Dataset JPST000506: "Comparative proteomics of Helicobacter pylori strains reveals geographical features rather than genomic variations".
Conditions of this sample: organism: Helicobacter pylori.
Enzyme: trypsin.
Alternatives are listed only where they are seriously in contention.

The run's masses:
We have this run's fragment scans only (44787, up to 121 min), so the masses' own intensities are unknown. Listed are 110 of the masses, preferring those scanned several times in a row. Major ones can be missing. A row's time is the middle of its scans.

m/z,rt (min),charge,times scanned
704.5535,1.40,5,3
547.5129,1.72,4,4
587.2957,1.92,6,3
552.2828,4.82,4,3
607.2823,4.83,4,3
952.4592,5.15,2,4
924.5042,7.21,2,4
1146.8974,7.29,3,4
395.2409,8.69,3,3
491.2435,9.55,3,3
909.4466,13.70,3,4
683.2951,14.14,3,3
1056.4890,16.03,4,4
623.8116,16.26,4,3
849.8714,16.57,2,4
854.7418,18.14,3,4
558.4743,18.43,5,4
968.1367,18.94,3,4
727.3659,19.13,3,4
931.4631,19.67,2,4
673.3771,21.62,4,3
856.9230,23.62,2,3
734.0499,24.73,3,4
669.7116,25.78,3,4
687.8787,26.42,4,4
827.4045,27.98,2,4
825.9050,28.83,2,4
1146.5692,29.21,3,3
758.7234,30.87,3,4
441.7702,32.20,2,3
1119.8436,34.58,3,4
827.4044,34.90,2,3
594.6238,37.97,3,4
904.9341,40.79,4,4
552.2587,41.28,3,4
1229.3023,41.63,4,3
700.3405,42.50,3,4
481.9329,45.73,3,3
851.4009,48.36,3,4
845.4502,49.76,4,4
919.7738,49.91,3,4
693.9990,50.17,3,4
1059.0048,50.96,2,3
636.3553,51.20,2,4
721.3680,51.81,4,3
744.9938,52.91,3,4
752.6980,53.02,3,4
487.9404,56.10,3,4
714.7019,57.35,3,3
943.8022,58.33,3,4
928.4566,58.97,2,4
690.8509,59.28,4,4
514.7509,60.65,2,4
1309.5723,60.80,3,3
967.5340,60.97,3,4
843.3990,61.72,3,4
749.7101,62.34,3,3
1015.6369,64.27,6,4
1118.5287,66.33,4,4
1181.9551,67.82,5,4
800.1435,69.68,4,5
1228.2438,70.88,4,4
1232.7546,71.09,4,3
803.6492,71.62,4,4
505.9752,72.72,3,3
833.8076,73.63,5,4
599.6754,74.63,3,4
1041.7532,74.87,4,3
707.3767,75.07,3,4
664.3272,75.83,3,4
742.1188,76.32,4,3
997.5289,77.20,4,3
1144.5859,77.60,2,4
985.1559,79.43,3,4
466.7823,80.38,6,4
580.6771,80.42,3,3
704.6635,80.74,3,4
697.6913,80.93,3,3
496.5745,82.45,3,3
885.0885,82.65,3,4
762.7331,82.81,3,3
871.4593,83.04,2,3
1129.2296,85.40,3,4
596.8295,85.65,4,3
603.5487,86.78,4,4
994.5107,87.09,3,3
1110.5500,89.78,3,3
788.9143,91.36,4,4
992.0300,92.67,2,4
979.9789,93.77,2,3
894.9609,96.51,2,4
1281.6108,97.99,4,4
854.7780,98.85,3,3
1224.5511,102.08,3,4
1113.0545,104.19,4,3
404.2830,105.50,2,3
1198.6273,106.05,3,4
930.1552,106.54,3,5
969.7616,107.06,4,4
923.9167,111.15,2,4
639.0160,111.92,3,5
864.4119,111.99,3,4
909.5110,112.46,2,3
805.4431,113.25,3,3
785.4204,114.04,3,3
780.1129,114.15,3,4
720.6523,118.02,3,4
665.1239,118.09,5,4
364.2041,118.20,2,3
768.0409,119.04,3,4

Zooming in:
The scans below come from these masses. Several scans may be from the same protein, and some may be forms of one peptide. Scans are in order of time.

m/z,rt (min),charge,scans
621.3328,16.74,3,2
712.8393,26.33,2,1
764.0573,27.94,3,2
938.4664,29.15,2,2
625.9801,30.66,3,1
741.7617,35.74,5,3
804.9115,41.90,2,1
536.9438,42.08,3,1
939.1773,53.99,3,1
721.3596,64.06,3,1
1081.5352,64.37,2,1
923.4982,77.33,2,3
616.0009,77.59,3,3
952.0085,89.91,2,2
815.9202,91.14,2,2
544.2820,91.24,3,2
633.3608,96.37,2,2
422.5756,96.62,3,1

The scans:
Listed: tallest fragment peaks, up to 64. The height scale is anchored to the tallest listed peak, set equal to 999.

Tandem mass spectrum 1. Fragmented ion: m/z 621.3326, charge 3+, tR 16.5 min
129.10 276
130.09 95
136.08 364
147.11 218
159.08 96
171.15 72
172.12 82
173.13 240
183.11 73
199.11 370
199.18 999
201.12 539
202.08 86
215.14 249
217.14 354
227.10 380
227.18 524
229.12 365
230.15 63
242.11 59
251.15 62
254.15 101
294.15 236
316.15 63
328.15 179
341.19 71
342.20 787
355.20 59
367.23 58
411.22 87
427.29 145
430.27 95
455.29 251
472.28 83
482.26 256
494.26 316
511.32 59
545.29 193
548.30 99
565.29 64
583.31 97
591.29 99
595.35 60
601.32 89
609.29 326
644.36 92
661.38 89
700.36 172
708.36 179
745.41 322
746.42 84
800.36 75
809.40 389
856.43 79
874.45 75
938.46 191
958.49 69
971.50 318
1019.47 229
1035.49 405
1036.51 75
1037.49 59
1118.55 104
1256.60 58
Call: LIDIISATPETVDSLM[+15.9949]K [confident]
Fragment assignments: 129.10 -> y1-H2O, 130.09 -> y1-NH3, 147.11 -> y1, 159.08 -> internal-SA, 173.13 -> internal-IS-CO, 183.11 -> internal-IS-H2O, 199.11 -> internal-TP, 199.18 -> a2, 201.12 -> internal-IS, 227.10 -> internal-PE, 227.18 -> b2, 229.12 -> internal-ID, 230.15 -> y2-CH4SO, 294.15 -> y2, 316.15 -> internal-TVD, 328.15 -> internal-TPE, 342.20 -> b3, 430.27 -> y4-CH4SO, 455.29 -> b4, 494.26 -> y4, 545.29 -> y5-CH4SO, 591.29 -> y5-H2O, 609.29 -> y5, 644.36 -> y6-CH4SO, 708.36 -> y6, 745.41 -> y7-CH4SO, 809.40 -> y7, 874.45 -> y8-CH4SO, 938.46 -> y8, 971.50 -> y9-CH4SO, 1035.49 -> y9, 1118.55 -> y10-H2O

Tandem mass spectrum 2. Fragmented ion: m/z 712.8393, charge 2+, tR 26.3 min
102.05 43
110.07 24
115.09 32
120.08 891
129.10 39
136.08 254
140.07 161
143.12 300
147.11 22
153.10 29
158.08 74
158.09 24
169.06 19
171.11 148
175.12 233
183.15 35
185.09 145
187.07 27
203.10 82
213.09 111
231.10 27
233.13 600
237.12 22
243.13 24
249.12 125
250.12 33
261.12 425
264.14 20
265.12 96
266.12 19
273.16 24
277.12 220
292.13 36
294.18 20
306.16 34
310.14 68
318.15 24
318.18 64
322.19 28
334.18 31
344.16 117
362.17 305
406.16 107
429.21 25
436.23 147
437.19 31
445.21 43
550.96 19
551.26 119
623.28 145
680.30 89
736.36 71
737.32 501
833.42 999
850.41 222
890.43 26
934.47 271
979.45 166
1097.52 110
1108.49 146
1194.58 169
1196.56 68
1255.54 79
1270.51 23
Call: ETPYTPIWMMR [confident]
Fragment assignments: 102.05 -> a1, 136.08 -> immonium Y, 158.09 -> y1-NH3, 175.12 -> y1, 203.10 -> a2, 213.09 -> b2-H2O, 231.10 -> b2, 306.16 -> y2, 310.14 -> b3-H2O, 344.16 -> internal-TPY-H2O, 362.17 -> internal-TPY, 437.19 -> y3, 623.28 -> y4, 736.36 -> y5, 833.42 -> y6, 934.47 -> y7, 1097.52 -> y8, 1194.58 -> y9

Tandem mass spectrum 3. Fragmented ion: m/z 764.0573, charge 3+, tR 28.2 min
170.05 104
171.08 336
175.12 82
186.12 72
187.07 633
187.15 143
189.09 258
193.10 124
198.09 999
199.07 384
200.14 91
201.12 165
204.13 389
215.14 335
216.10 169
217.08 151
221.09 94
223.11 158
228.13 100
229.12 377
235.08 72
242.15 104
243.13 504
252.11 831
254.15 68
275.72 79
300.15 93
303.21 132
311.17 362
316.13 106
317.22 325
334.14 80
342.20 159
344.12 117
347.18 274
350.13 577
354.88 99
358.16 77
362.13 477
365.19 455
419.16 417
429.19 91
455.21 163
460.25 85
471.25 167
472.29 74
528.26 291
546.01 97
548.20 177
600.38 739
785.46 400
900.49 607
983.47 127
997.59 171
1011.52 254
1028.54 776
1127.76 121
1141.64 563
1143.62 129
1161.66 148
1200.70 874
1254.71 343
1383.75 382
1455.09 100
Call: ESYGELEVEILQDNAPSIRK [probable]
Fragment assignments: 189.09 -> a2, 199.07 -> b2-H2O, 200.14 -> y3-NH3^2, 217.08 -> b2, 300.15 -> internal-GEL, 303.21 -> y2, 342.20 -> internal-LEV, 350.13 -> internal-YGE, 358.16 -> internal-EVE, 362.13 -> b3-H2O, 419.16 -> b4-H2O, 429.19 -> internal-GELE, 471.25 -> internal-ELEV, 548.20 -> b5-H2O, 600.38 -> y5, 785.46 -> y7, 900.49 -> y8, 1011.52 -> y9-NH3, 1028.54 -> y9, 1141.64 -> y10, 1254.71 -> y11, 1383.75 -> y12

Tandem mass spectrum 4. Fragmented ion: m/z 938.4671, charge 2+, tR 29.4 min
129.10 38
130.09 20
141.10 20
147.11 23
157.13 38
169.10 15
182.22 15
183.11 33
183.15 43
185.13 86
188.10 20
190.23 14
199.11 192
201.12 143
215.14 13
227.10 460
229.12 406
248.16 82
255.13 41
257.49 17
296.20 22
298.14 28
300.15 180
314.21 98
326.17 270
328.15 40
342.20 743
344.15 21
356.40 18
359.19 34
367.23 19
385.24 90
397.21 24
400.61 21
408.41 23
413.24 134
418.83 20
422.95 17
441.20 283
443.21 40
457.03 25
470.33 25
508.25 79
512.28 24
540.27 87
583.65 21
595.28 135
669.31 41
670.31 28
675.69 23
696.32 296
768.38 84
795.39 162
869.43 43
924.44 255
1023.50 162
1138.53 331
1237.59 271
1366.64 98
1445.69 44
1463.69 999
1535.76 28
Call: LDLAPEVDVEVTSMETK [confident]
Fragment assignments: 129.10 -> y1-H2O, 130.09 -> y1-NH3, 141.10 -> internal-AP-CO, 147.11 -> y1, 157.13 -> internal-LA-CO, 169.10 -> internal-AP, 185.13 -> internal-LA, 199.11 -> internal-PE-CO, 201.12 -> a2, 227.10 -> internal-PE, 229.12 -> b2, 248.16 -> y2, 298.14 -> internal-APE, 300.15 -> internal-DLA, 314.21 -> a3, 326.17 -> internal-PEV, 342.20 -> b3, 344.15 -> internal-EVD, 359.19 -> y3-H2O, 385.24 -> a4, 397.21 -> internal-DLAP, 413.24 -> b4, 441.20 -> internal-PEVD, 443.21 -> internal-EVDV, 508.25 -> y4, 540.27 -> internal-PEVDV, 595.28 -> y5, 669.31 -> internal-PEVDVE, 696.32 -> y6, 795.39 -> y7, 924.44 -> y8, 1023.50 -> y9, 1138.53 -> y10, 1237.59 -> y11, 1366.64 -> y12, 1445.69 -> y13-H2O, 1463.69 -> y13

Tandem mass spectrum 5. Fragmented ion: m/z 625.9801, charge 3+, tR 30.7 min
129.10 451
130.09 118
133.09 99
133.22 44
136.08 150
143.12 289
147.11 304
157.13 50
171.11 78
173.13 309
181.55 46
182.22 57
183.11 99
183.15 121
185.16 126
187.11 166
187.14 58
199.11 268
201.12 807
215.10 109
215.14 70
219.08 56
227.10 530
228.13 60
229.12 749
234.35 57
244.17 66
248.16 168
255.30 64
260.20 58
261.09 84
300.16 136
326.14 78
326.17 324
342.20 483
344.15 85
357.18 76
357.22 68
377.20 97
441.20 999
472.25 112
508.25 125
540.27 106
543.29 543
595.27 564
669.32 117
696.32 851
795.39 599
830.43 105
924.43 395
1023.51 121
Same neutral mass as scan 4, at another charge. Shared peaks include scan 4's y1, y2, y4, y5, y6, y7, y8 and y9.
Call: LDLAPEVDVEVTSMETK [confident]
Fragment assignments: 129.10 -> y1-H2O, 130.09 -> y1-NH3, 147.11 -> y1, 187.11 -> internal-VD-CO, 199.11 -> internal-PE-CO, 201.12 -> a2, 215.10 -> internal-VD, 219.08 -> internal-SM, 227.10 -> internal-PE, 229.12 -> b2, 248.16 -> y2, 261.09 -> internal-ME, 300.16 -> internal-DLA, 326.14 -> internal-EVD-H2O, 326.17 -> internal-PEV, 342.20 -> b3, 344.15 -> internal-EVD, 377.20 -> y3, 441.20 -> internal-PEVD, 508.25 -> y4, 595.27 -> y5, 696.32 -> y6, 795.39 -> y7, 924.43 -> y8, 1023.51 -> y9

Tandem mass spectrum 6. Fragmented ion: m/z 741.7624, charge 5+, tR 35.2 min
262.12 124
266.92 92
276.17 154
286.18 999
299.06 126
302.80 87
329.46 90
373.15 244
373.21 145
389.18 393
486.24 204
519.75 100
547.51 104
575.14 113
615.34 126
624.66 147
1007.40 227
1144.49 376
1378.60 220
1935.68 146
Call: TLALTDTPYQIDIHAGGADLLFPHHENEAC[+57.0215]QTR [possible]
Fragment assignments: 276.17 -> y2, 286.18 -> b3, 389.18 -> internal-PYQ, 615.34 -> b6, 1007.40 -> y8, 1144.49 -> y9, 1378.60 -> y11

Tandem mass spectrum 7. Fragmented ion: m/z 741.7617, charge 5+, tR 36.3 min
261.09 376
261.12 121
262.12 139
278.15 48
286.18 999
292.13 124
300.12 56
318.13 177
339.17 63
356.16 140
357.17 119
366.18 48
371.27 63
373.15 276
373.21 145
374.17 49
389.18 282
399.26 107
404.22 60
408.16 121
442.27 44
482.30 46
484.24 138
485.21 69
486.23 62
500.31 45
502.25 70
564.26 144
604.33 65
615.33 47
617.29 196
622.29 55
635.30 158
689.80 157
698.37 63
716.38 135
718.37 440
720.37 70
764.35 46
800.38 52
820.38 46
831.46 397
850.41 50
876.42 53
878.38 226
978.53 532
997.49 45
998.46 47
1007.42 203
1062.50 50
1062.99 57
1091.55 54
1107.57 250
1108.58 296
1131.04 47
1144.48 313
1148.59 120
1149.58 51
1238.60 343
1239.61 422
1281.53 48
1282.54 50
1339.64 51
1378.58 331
Call: TLALTDTPYQIDIHAGGADLLFPHHENEAC[+57.0215]QTR [probable]
Fragment assignments: 286.18 -> b3, 300.12 -> internal-TDT-H2O, 318.13 -> internal-TDT, 366.18 -> internal-DIH, 371.27 -> a4, 389.18 -> internal-PYQ, 399.26 -> b4, 404.22 -> y3, 482.30 -> b5-H2O, 500.31 -> b5, 564.26 -> y4, 615.33 -> b6, 617.29 -> internal-PYQID, 635.30 -> y5, 689.80 -> y11^2, 698.37 -> b7-H2O, 716.38 -> b7, 764.35 -> y6, 876.42 -> y14^2, 878.38 -> y7, 1007.42 -> y8, 1144.48 -> y9, 1281.53 -> y10, 1282.54 -> y10 iso1, 1378.58 -> y11

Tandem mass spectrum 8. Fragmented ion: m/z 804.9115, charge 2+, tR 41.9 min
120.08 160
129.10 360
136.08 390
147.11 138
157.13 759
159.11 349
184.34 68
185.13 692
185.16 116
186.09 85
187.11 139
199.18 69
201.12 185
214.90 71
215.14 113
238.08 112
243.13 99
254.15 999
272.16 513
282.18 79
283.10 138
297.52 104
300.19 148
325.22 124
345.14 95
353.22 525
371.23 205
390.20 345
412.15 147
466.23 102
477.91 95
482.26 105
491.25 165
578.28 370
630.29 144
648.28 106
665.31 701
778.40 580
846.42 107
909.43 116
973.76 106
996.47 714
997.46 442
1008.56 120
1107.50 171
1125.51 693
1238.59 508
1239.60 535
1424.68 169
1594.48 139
Call: ALSVLESMLSSTNEK [confident]
Fragment assignments: 129.10 -> y1-H2O, 147.11 -> y1, 157.13 -> a2, 159.11 -> internal-SV-CO, 185.13 -> b2, 187.11 -> internal-SV, 201.12 -> internal-LS, 215.14 -> internal-LE-CO, 243.13 -> internal-LE, 254.15 -> b3-H2O, 272.16 -> b3, 282.18 -> internal-LSV-H2O, 300.19 -> internal-LSV, 345.14 -> internal-TNE, 353.22 -> b4-H2O, 371.23 -> b4, 390.20 -> y3, 491.25 -> y4, 578.28 -> y5, 648.28 -> y6-NH3, 665.31 -> y6, 778.40 -> y7, 909.43 -> y8, 996.47 -> y9, 1107.50 -> y10-H2O, 1125.51 -> y10, 1238.59 -> y11, 1239.60 -> y11 iso1, 1424.68 -> y13

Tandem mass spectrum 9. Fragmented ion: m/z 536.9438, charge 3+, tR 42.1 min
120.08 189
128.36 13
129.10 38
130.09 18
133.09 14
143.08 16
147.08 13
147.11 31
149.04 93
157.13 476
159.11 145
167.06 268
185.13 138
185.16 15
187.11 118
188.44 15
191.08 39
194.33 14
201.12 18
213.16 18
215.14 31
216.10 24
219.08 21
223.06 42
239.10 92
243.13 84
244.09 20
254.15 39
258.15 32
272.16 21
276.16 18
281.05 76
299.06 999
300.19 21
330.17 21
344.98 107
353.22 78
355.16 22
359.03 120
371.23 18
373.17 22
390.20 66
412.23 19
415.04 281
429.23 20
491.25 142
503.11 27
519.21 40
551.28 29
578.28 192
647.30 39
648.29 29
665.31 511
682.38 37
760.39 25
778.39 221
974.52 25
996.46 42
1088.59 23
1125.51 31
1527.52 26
The same neutral mass as scan 8, at another charge and at about the same time. The peaks in common include scan 8's y1, y3, y4, y5, y6, y7, y9 and y10.
Call: ALSVLESMLSSTNEK [confident]
Fragment assignments: 129.10 -> y1-H2O, 130.09 -> y1-NH3, 147.11 -> y1, 157.13 -> a2, 159.11 -> internal-SV-CO, 185.13 -> b2, 185.16 -> internal-VL-CO, 187.11 -> internal-SV, 191.08 -> internal-SM-CO, 201.12 -> internal-LS, 213.16 -> internal-VL, 215.14 -> internal-LE-CO, 216.10 -> internal-TN, 219.08 -> internal-SM, 243.13 -> internal-LE, 244.09 -> internal-NE, 254.15 -> b3-H2O, 258.15 -> y2-H2O, 272.16 -> b3, 276.16 -> y2, 300.19 -> internal-LSV, 330.17 -> internal-LES, 353.22 -> b4-H2O, 371.23 -> b4, 373.17 -> y3-NH3, 390.20 -> y3, 429.23 -> internal-SVLE, 491.25 -> y4, 578.28 -> y5, 647.30 -> y6-H2O, 648.29 -> y6-NH3, 665.31 -> y6, 682.38 -> b7-H2O, 760.39 -> y7-H2O, 778.39 -> y7, 996.46 -> y9, 1125.51 -> y10

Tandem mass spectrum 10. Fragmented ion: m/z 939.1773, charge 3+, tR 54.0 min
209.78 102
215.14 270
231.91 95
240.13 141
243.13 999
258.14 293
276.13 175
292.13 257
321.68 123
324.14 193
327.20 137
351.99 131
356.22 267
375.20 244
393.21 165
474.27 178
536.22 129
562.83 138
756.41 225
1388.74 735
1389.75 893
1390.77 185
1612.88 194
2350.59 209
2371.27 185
Call: EILERVFFLYDVGLGYLTLGRDAR [possible]
Fragment assignments: 215.14 -> a2, 243.13 -> b2, 327.20 -> internal-VGLG, 356.22 -> b3, 1390.77 -> y13

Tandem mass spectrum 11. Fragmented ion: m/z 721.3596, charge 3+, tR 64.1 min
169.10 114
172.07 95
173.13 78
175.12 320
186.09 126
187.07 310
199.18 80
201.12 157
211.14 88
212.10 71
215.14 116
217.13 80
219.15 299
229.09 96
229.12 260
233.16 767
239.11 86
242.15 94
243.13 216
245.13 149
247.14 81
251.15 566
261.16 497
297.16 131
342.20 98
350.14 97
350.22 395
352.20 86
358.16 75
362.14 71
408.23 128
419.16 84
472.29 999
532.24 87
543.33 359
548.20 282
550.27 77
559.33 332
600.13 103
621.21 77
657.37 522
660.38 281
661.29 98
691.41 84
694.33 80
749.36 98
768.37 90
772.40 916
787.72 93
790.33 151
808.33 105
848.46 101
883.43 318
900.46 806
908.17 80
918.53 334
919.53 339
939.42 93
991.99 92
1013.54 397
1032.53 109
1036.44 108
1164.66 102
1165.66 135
Relative to scan 3, this peptide measures about 128.09 Da lighter. Moved by the same mass: scan 3's y2 to 175.12 (y1 here), y5 to 472.29 (y4 here), y7 to 657.37 (y6 here), y8 to 772.40 (y7 here), y9 to 900.46 (y8 here).
Call: ESYGELEVEILQDNAPSIR [confident]
Fragment assignments: 169.10 -> internal-AP, 173.13 -> internal-SI-CO, 175.12 -> y1, 186.09 -> internal-NA, 187.07 -> internal-GE, 201.12 -> internal-SI, 215.14 -> internal-EL-CO, 229.12 -> internal-EV, 242.15 -> internal-LQ, 243.13 -> internal-EL, 342.20 -> internal-LEV, 350.14 -> internal-YGE, 358.16 -> internal-EVE, 362.14 -> b3-H2O, 419.16 -> b4-H2O, 472.29 -> y4, 543.33 -> y5, 548.20 -> b5-H2O, 657.37 -> y6, 661.29 -> b6-H2O, 772.40 -> y7, 790.33 -> b7-H2O, 808.33 -> b7, 883.43 -> y8-NH3, 900.46 -> y8, 1013.54 -> y9, 1036.44 -> b9

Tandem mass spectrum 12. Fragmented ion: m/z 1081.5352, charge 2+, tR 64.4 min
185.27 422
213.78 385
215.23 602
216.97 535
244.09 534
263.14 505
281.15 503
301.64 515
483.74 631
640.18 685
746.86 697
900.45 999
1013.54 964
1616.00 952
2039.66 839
Call: ESYGELEVEILQDNAPSIR [possible]
Fragment assignments: 900.45 -> y8, 1013.54 -> y9

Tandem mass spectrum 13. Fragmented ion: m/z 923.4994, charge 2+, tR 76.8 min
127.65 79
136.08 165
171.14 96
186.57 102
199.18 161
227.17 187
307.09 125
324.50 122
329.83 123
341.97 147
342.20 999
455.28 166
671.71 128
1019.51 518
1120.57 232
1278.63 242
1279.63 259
Against scan 1, the neutral mass is about 15.99 Da lighter. Shared peaks include scan 1's b2, b3 and b4. Moved by the same mass: scan 1's y9 to 1019.51.
Call: LIDIISATPETVDSLMK [probable]
Fragment assignments: 199.18 -> a2, 227.17 -> b2, 342.20 -> b3, 455.28 -> b4, 1019.51 -> y9, 1120.57 -> y10, 1278.63 -> y12, 1279.63 -> y12 iso1

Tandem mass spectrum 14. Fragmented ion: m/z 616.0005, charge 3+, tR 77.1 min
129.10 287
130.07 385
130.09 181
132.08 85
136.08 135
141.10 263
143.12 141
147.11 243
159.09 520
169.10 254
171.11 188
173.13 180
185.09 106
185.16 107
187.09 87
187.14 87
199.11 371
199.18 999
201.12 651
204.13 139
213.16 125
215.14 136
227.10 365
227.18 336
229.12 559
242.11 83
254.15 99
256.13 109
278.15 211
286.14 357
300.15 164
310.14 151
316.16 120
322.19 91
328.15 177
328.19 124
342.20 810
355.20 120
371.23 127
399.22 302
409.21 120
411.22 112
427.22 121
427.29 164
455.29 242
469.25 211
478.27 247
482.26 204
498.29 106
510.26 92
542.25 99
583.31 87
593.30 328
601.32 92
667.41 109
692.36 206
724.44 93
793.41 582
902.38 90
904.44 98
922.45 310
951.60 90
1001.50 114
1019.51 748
The same neutral mass as scan 13, in a different charge state and at about the same time. Recurring here: that scan's b2, b3, b4 and y9.
Call: LIDIISATPETVDSLMK [confident]
Fragment assignments: 129.10 -> y1-H2O, 130.09 -> y1-NH3, 147.11 -> y1, 199.18 -> a2, 227.18 -> b2, 278.15 -> y2, 310.14 -> internal-TPE-H2O, 328.15 -> internal-TPE, 342.20 -> b3, 427.22 -> internal-PETV, 427.29 -> a4, 455.29 -> b4, 478.27 -> y4, 510.26 -> y9^2, 542.25 -> internal-PETVD, 593.30 -> y5, 692.36 -> y6, 793.41 -> y7, 904.44 -> y8-H2O, 922.45 -> y8, 1001.50 -> y9-H2O, 1019.51 -> y9

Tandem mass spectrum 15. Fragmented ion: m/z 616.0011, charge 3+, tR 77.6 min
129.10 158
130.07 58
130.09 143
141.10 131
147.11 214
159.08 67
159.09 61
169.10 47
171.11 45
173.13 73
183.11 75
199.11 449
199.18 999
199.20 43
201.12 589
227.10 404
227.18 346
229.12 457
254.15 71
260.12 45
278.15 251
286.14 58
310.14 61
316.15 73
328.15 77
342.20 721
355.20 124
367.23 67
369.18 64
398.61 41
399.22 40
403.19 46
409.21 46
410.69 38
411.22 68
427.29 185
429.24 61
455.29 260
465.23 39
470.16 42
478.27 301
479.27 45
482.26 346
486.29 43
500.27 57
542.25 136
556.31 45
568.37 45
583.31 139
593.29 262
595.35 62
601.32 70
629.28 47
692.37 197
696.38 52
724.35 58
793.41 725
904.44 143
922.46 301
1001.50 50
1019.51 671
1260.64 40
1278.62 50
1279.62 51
The same precursor as scan 14. The peaks in common include that scan's y1, y2, y4, y5, y6, y7, y8 and y9.
Call: LIDIISATPETVDSLMK [confident]
Fragment assignments: 129.10 -> y1-H2O, 130.09 -> y1-NH3, 147.11 -> y1, 159.08 -> internal-SA, 171.11 -> internal-TP-CO, 173.13 -> internal-IS-CO, 183.11 -> internal-IS-H2O, 199.11 -> internal-TP, 199.18 -> a2, 201.12 -> internal-IS, 227.10 -> internal-PE, 227.18 -> b2, 229.12 -> internal-ID, 260.12 -> internal-SAT, 278.15 -> y2, 316.15 -> internal-TVD, 328.15 -> internal-TPE, 342.20 -> b3, 427.29 -> a4, 429.24 -> internal-DIIS, 455.29 -> b4, 478.27 -> y4, 542.25 -> internal-PETVD, 568.37 -> b5, 593.29 -> y5, 692.37 -> y6, 793.41 -> y7, 904.44 -> y8-H2O, 922.46 -> y8, 1001.50 -> y9-H2O, 1019.51 -> y9, 1278.62 -> y12, 1279.62 -> y12 iso1

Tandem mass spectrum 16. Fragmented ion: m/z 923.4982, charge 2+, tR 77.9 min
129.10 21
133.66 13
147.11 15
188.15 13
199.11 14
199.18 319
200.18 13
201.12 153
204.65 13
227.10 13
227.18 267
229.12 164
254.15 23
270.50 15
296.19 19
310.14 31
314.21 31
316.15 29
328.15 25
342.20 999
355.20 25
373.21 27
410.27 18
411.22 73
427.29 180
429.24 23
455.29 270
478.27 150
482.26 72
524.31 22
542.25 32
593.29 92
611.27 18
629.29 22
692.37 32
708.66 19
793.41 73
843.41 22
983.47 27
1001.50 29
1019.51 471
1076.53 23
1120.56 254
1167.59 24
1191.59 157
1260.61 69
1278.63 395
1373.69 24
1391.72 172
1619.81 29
Same neutral mass as scan 15, in a different charge state and at about the same time. Recurring here: scan 15's b4, y1, y4, y5, y6, y7, y9 and y12.
Call: LIDIISATPETVDSLMK [confident]
Fragment assignments: 129.10 -> y1-H2O, 147.11 -> y1, 199.11 -> internal-TP, 199.18 -> a2, 201.12 -> internal-IS, 227.10 -> internal-PE, 227.18 -> b2, 229.12 -> internal-ID, 310.14 -> internal-TPE-H2O, 314.21 -> a3, 316.15 -> internal-TVD, 328.15 -> internal-TPE, 342.20 -> b3, 373.21 -> internal-ISAT, 427.29 -> a4, 429.24 -> internal-DIIS, 455.29 -> b4, 478.27 -> y4, 542.25 -> internal-PETVD, 593.29 -> y5, 692.37 -> y6, 793.41 -> y7, 1001.50 -> y9-H2O, 1019.51 -> y9, 1120.56 -> y10, 1191.59 -> y11, 1260.61 -> y12-H2O, 1278.63 -> y12, 1373.69 -> y13-H2O, 1391.72 -> y13, 1619.81 -> y15

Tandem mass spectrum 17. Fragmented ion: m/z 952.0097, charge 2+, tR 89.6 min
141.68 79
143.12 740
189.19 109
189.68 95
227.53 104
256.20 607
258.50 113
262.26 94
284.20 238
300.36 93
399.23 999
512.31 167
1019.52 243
Call: [+57.0215]-LIDIISATPETVDSLMK [possible]
Fragment assignments: 143.12 -> a1, 256.20 -> a2, 284.20 -> b2, 399.23 -> b3, 512.31 -> b4, 1019.52 -> y9

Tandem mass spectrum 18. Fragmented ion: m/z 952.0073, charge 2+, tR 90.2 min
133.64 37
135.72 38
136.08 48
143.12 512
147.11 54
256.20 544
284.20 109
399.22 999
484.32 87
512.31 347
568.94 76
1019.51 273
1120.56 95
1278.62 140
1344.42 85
Call: [+57.0215]-LIDIISATPETVDSLMK [possible]
Fragment assignments: 143.12 -> a1, 147.11 -> y1, 256.20 -> a2, 284.20 -> b2, 399.22 -> b3, 512.31 -> b4, 1019.51 -> y9, 1120.56 -> y10, 1278.62 -> y12

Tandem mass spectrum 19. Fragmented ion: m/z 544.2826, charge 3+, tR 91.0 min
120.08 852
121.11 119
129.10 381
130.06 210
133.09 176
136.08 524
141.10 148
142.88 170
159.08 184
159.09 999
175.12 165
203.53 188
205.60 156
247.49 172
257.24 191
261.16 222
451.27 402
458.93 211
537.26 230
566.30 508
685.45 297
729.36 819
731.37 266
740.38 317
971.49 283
Call: STVGTITEIYDYLR [probable]
Fragment assignments: 136.08 -> immonium Y, 175.12 -> y1, 451.27 -> y3, 566.30 -> y4, 729.36 -> y5, 971.49 -> y7

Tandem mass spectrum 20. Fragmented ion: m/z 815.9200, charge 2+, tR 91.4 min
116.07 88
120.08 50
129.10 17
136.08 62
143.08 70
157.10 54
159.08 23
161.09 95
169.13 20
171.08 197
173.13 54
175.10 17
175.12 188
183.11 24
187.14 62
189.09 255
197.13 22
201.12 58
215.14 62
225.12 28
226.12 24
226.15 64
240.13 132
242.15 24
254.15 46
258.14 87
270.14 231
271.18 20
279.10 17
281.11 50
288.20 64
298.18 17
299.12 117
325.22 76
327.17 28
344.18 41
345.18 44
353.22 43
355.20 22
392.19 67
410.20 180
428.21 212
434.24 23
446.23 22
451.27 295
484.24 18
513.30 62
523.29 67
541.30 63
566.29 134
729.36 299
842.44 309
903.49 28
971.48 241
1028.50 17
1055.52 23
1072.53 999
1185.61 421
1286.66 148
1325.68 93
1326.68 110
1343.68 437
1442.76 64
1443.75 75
The same neutral mass as scan 19, in a different charge state and at about the same time. Shared peaks include that scan's y1, y3, y4, y5 and y7.
Call: STVGTITEIYDYLR [confident]
Fragment assignments: 129.10 -> internal-VG-CO, 136.08 -> immonium Y, 157.10 -> internal-VG, 159.08 -> internal-GT, 161.09 -> a2, 171.08 -> b2-H2O, 173.13 -> internal-TV-CO, 175.12 -> y1, 183.11 -> internal-TV-H2O, 187.14 -> internal-TI-CO, 189.09 -> b2, 197.13 -> internal-TI-H2O, 201.12 -> internal-TV, 215.14 -> internal-TI, 240.13 -> internal-TVG-H2O, 258.14 -> internal-TVG, 270.14 -> b3-H2O, 271.18 -> y2-NH3, 279.10 -> internal-YD, 288.20 -> y2, 327.17 -> b4-H2O, 344.18 -> internal-ITE, 345.18 -> b4, 428.21 -> b5-H2O, 434.24 -> y3-NH3, 446.23 -> b5, 451.27 -> y3, 541.30 -> b6-H2O, 566.29 -> y4, 729.36 -> y5, 842.44 -> y6, 971.48 -> y7, 1072.53 -> y8, 1185.61 -> y9, 1286.66 -> y10, 1325.68 -> y11-H2O, 1326.68 -> y11-H2O iso1, 1343.68 -> y11, 1442.76 -> y12, 1443.75 -> y12 iso1

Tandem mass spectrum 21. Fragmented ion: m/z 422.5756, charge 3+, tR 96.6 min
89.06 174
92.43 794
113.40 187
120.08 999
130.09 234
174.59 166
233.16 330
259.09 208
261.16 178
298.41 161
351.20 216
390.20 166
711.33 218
Call: FIEELLGIGFK [probable]
Fragment assignments: 120.08 -> immonium F, 130.09 -> y1-NH3, 233.16 -> a2, 259.09 -> internal-EE, 261.16 -> b2, 351.20 -> y3, 390.20 -> b3

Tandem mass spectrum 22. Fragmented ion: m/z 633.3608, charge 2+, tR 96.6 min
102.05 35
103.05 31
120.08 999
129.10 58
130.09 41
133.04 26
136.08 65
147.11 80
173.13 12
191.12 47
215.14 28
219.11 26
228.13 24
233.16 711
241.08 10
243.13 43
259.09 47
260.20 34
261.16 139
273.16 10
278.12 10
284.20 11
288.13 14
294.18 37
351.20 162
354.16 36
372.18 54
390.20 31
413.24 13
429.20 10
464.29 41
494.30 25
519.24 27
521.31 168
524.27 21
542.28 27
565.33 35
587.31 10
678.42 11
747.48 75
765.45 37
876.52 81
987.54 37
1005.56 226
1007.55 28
The same neutral mass as scan 21, at another charge and at about the same time. The peaks in common include that scan's b2, b3 and y3.
Call: FIEELLGIGFK [confident]
Fragment assignments: 102.05 -> immonium E, 120.08 -> immonium F, 129.10 -> y1-H2O, 130.09 -> y1-NH3, 147.11 -> y1, 215.14 -> internal-IE-CO, 228.13 -> internal-GIG, 233.16 -> a2, 241.08 -> internal-EE-H2O, 243.13 -> internal-IE, 259.09 -> internal-EE, 261.16 -> b2, 284.20 -> internal-LLG, 294.18 -> y2, 351.20 -> y3, 354.16 -> internal-IEE-H2O, 372.18 -> internal-IEE, 390.20 -> b3, 413.24 -> internal-ELLG, 464.29 -> y4, 519.24 -> b4, 521.31 -> y5, 747.48 -> y7, 876.52 -> y8, 987.54 -> y9-H2O, 1005.56 -> y9

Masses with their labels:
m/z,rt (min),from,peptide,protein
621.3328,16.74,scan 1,LIDIISATPETVDSLM[+15.9949]K,rpsJ
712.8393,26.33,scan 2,ETPYTPIWMMR,hemE
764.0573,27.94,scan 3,ESYGELEVEILQDNAPSIRK,uvrA
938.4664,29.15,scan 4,LDLAPEVDVEVTSMETK,rpsJ
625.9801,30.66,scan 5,LDLAPEVDVEVTSMETK,rpsJ
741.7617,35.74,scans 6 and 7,TLALTDTPYQIDIHAGGADLLFPHHENEAC[+57.0215]QTR,cysS
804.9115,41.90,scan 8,ALSVLESMLSSTNEK,cysS
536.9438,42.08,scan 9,ALSVLESMLSSTNEK,cysS
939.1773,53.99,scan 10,EILERVFFLYDVGLGYLTLGRDAR (uncertain),"uvrA, if the peptide is right"
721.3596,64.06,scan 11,ESYGELEVEILQDNAPSIR,uvrA
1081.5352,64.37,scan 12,ESYGELEVEILQDNAPSIR (uncertain),"uvrA, if the peptide is right"
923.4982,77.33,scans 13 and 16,LIDIISATPETVDSLMK,rpsJ
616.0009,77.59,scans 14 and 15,LIDIISATPETVDSLMK,rpsJ
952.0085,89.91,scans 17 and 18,[+57.0215]-LIDIISATPETVDSLMK (only a guess),"rpsJ, if the peptide is right"
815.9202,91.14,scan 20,STVGTITEIYDYLR,uvrA
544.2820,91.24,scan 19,STVGTITEIYDYLR,uvrA
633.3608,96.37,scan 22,FIEELLGIGFK,cysS
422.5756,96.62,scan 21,FIEELLGIGFK,cysS

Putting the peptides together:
- Scans 1, 4, 5, 13, 14, 15 and 16: 2 peptides of Small ribosomal subunit protein uS10 (rpsJ, P66328). These scans cover residues 71-104 of its 104 residues. Scans 17 and 18 may belong here too.
- Scans 3, 11, 19 and 20: 3 peptides of UvrABC system protein A (uvrA, Q9ZLD6). These scans cover residues 102-115 and 233-252 of its 941 residues. Scans 10 and 12 may belong here too.
- Scans 7, 8, 9, 21 and 22: 3 peptides of Cysteine--tRNA ligase (cysS, A0ABD7CCS3). These scans cover residues 214-246, 357-371 and 391-401 of its 465 residues. Scan 6 may belong here too.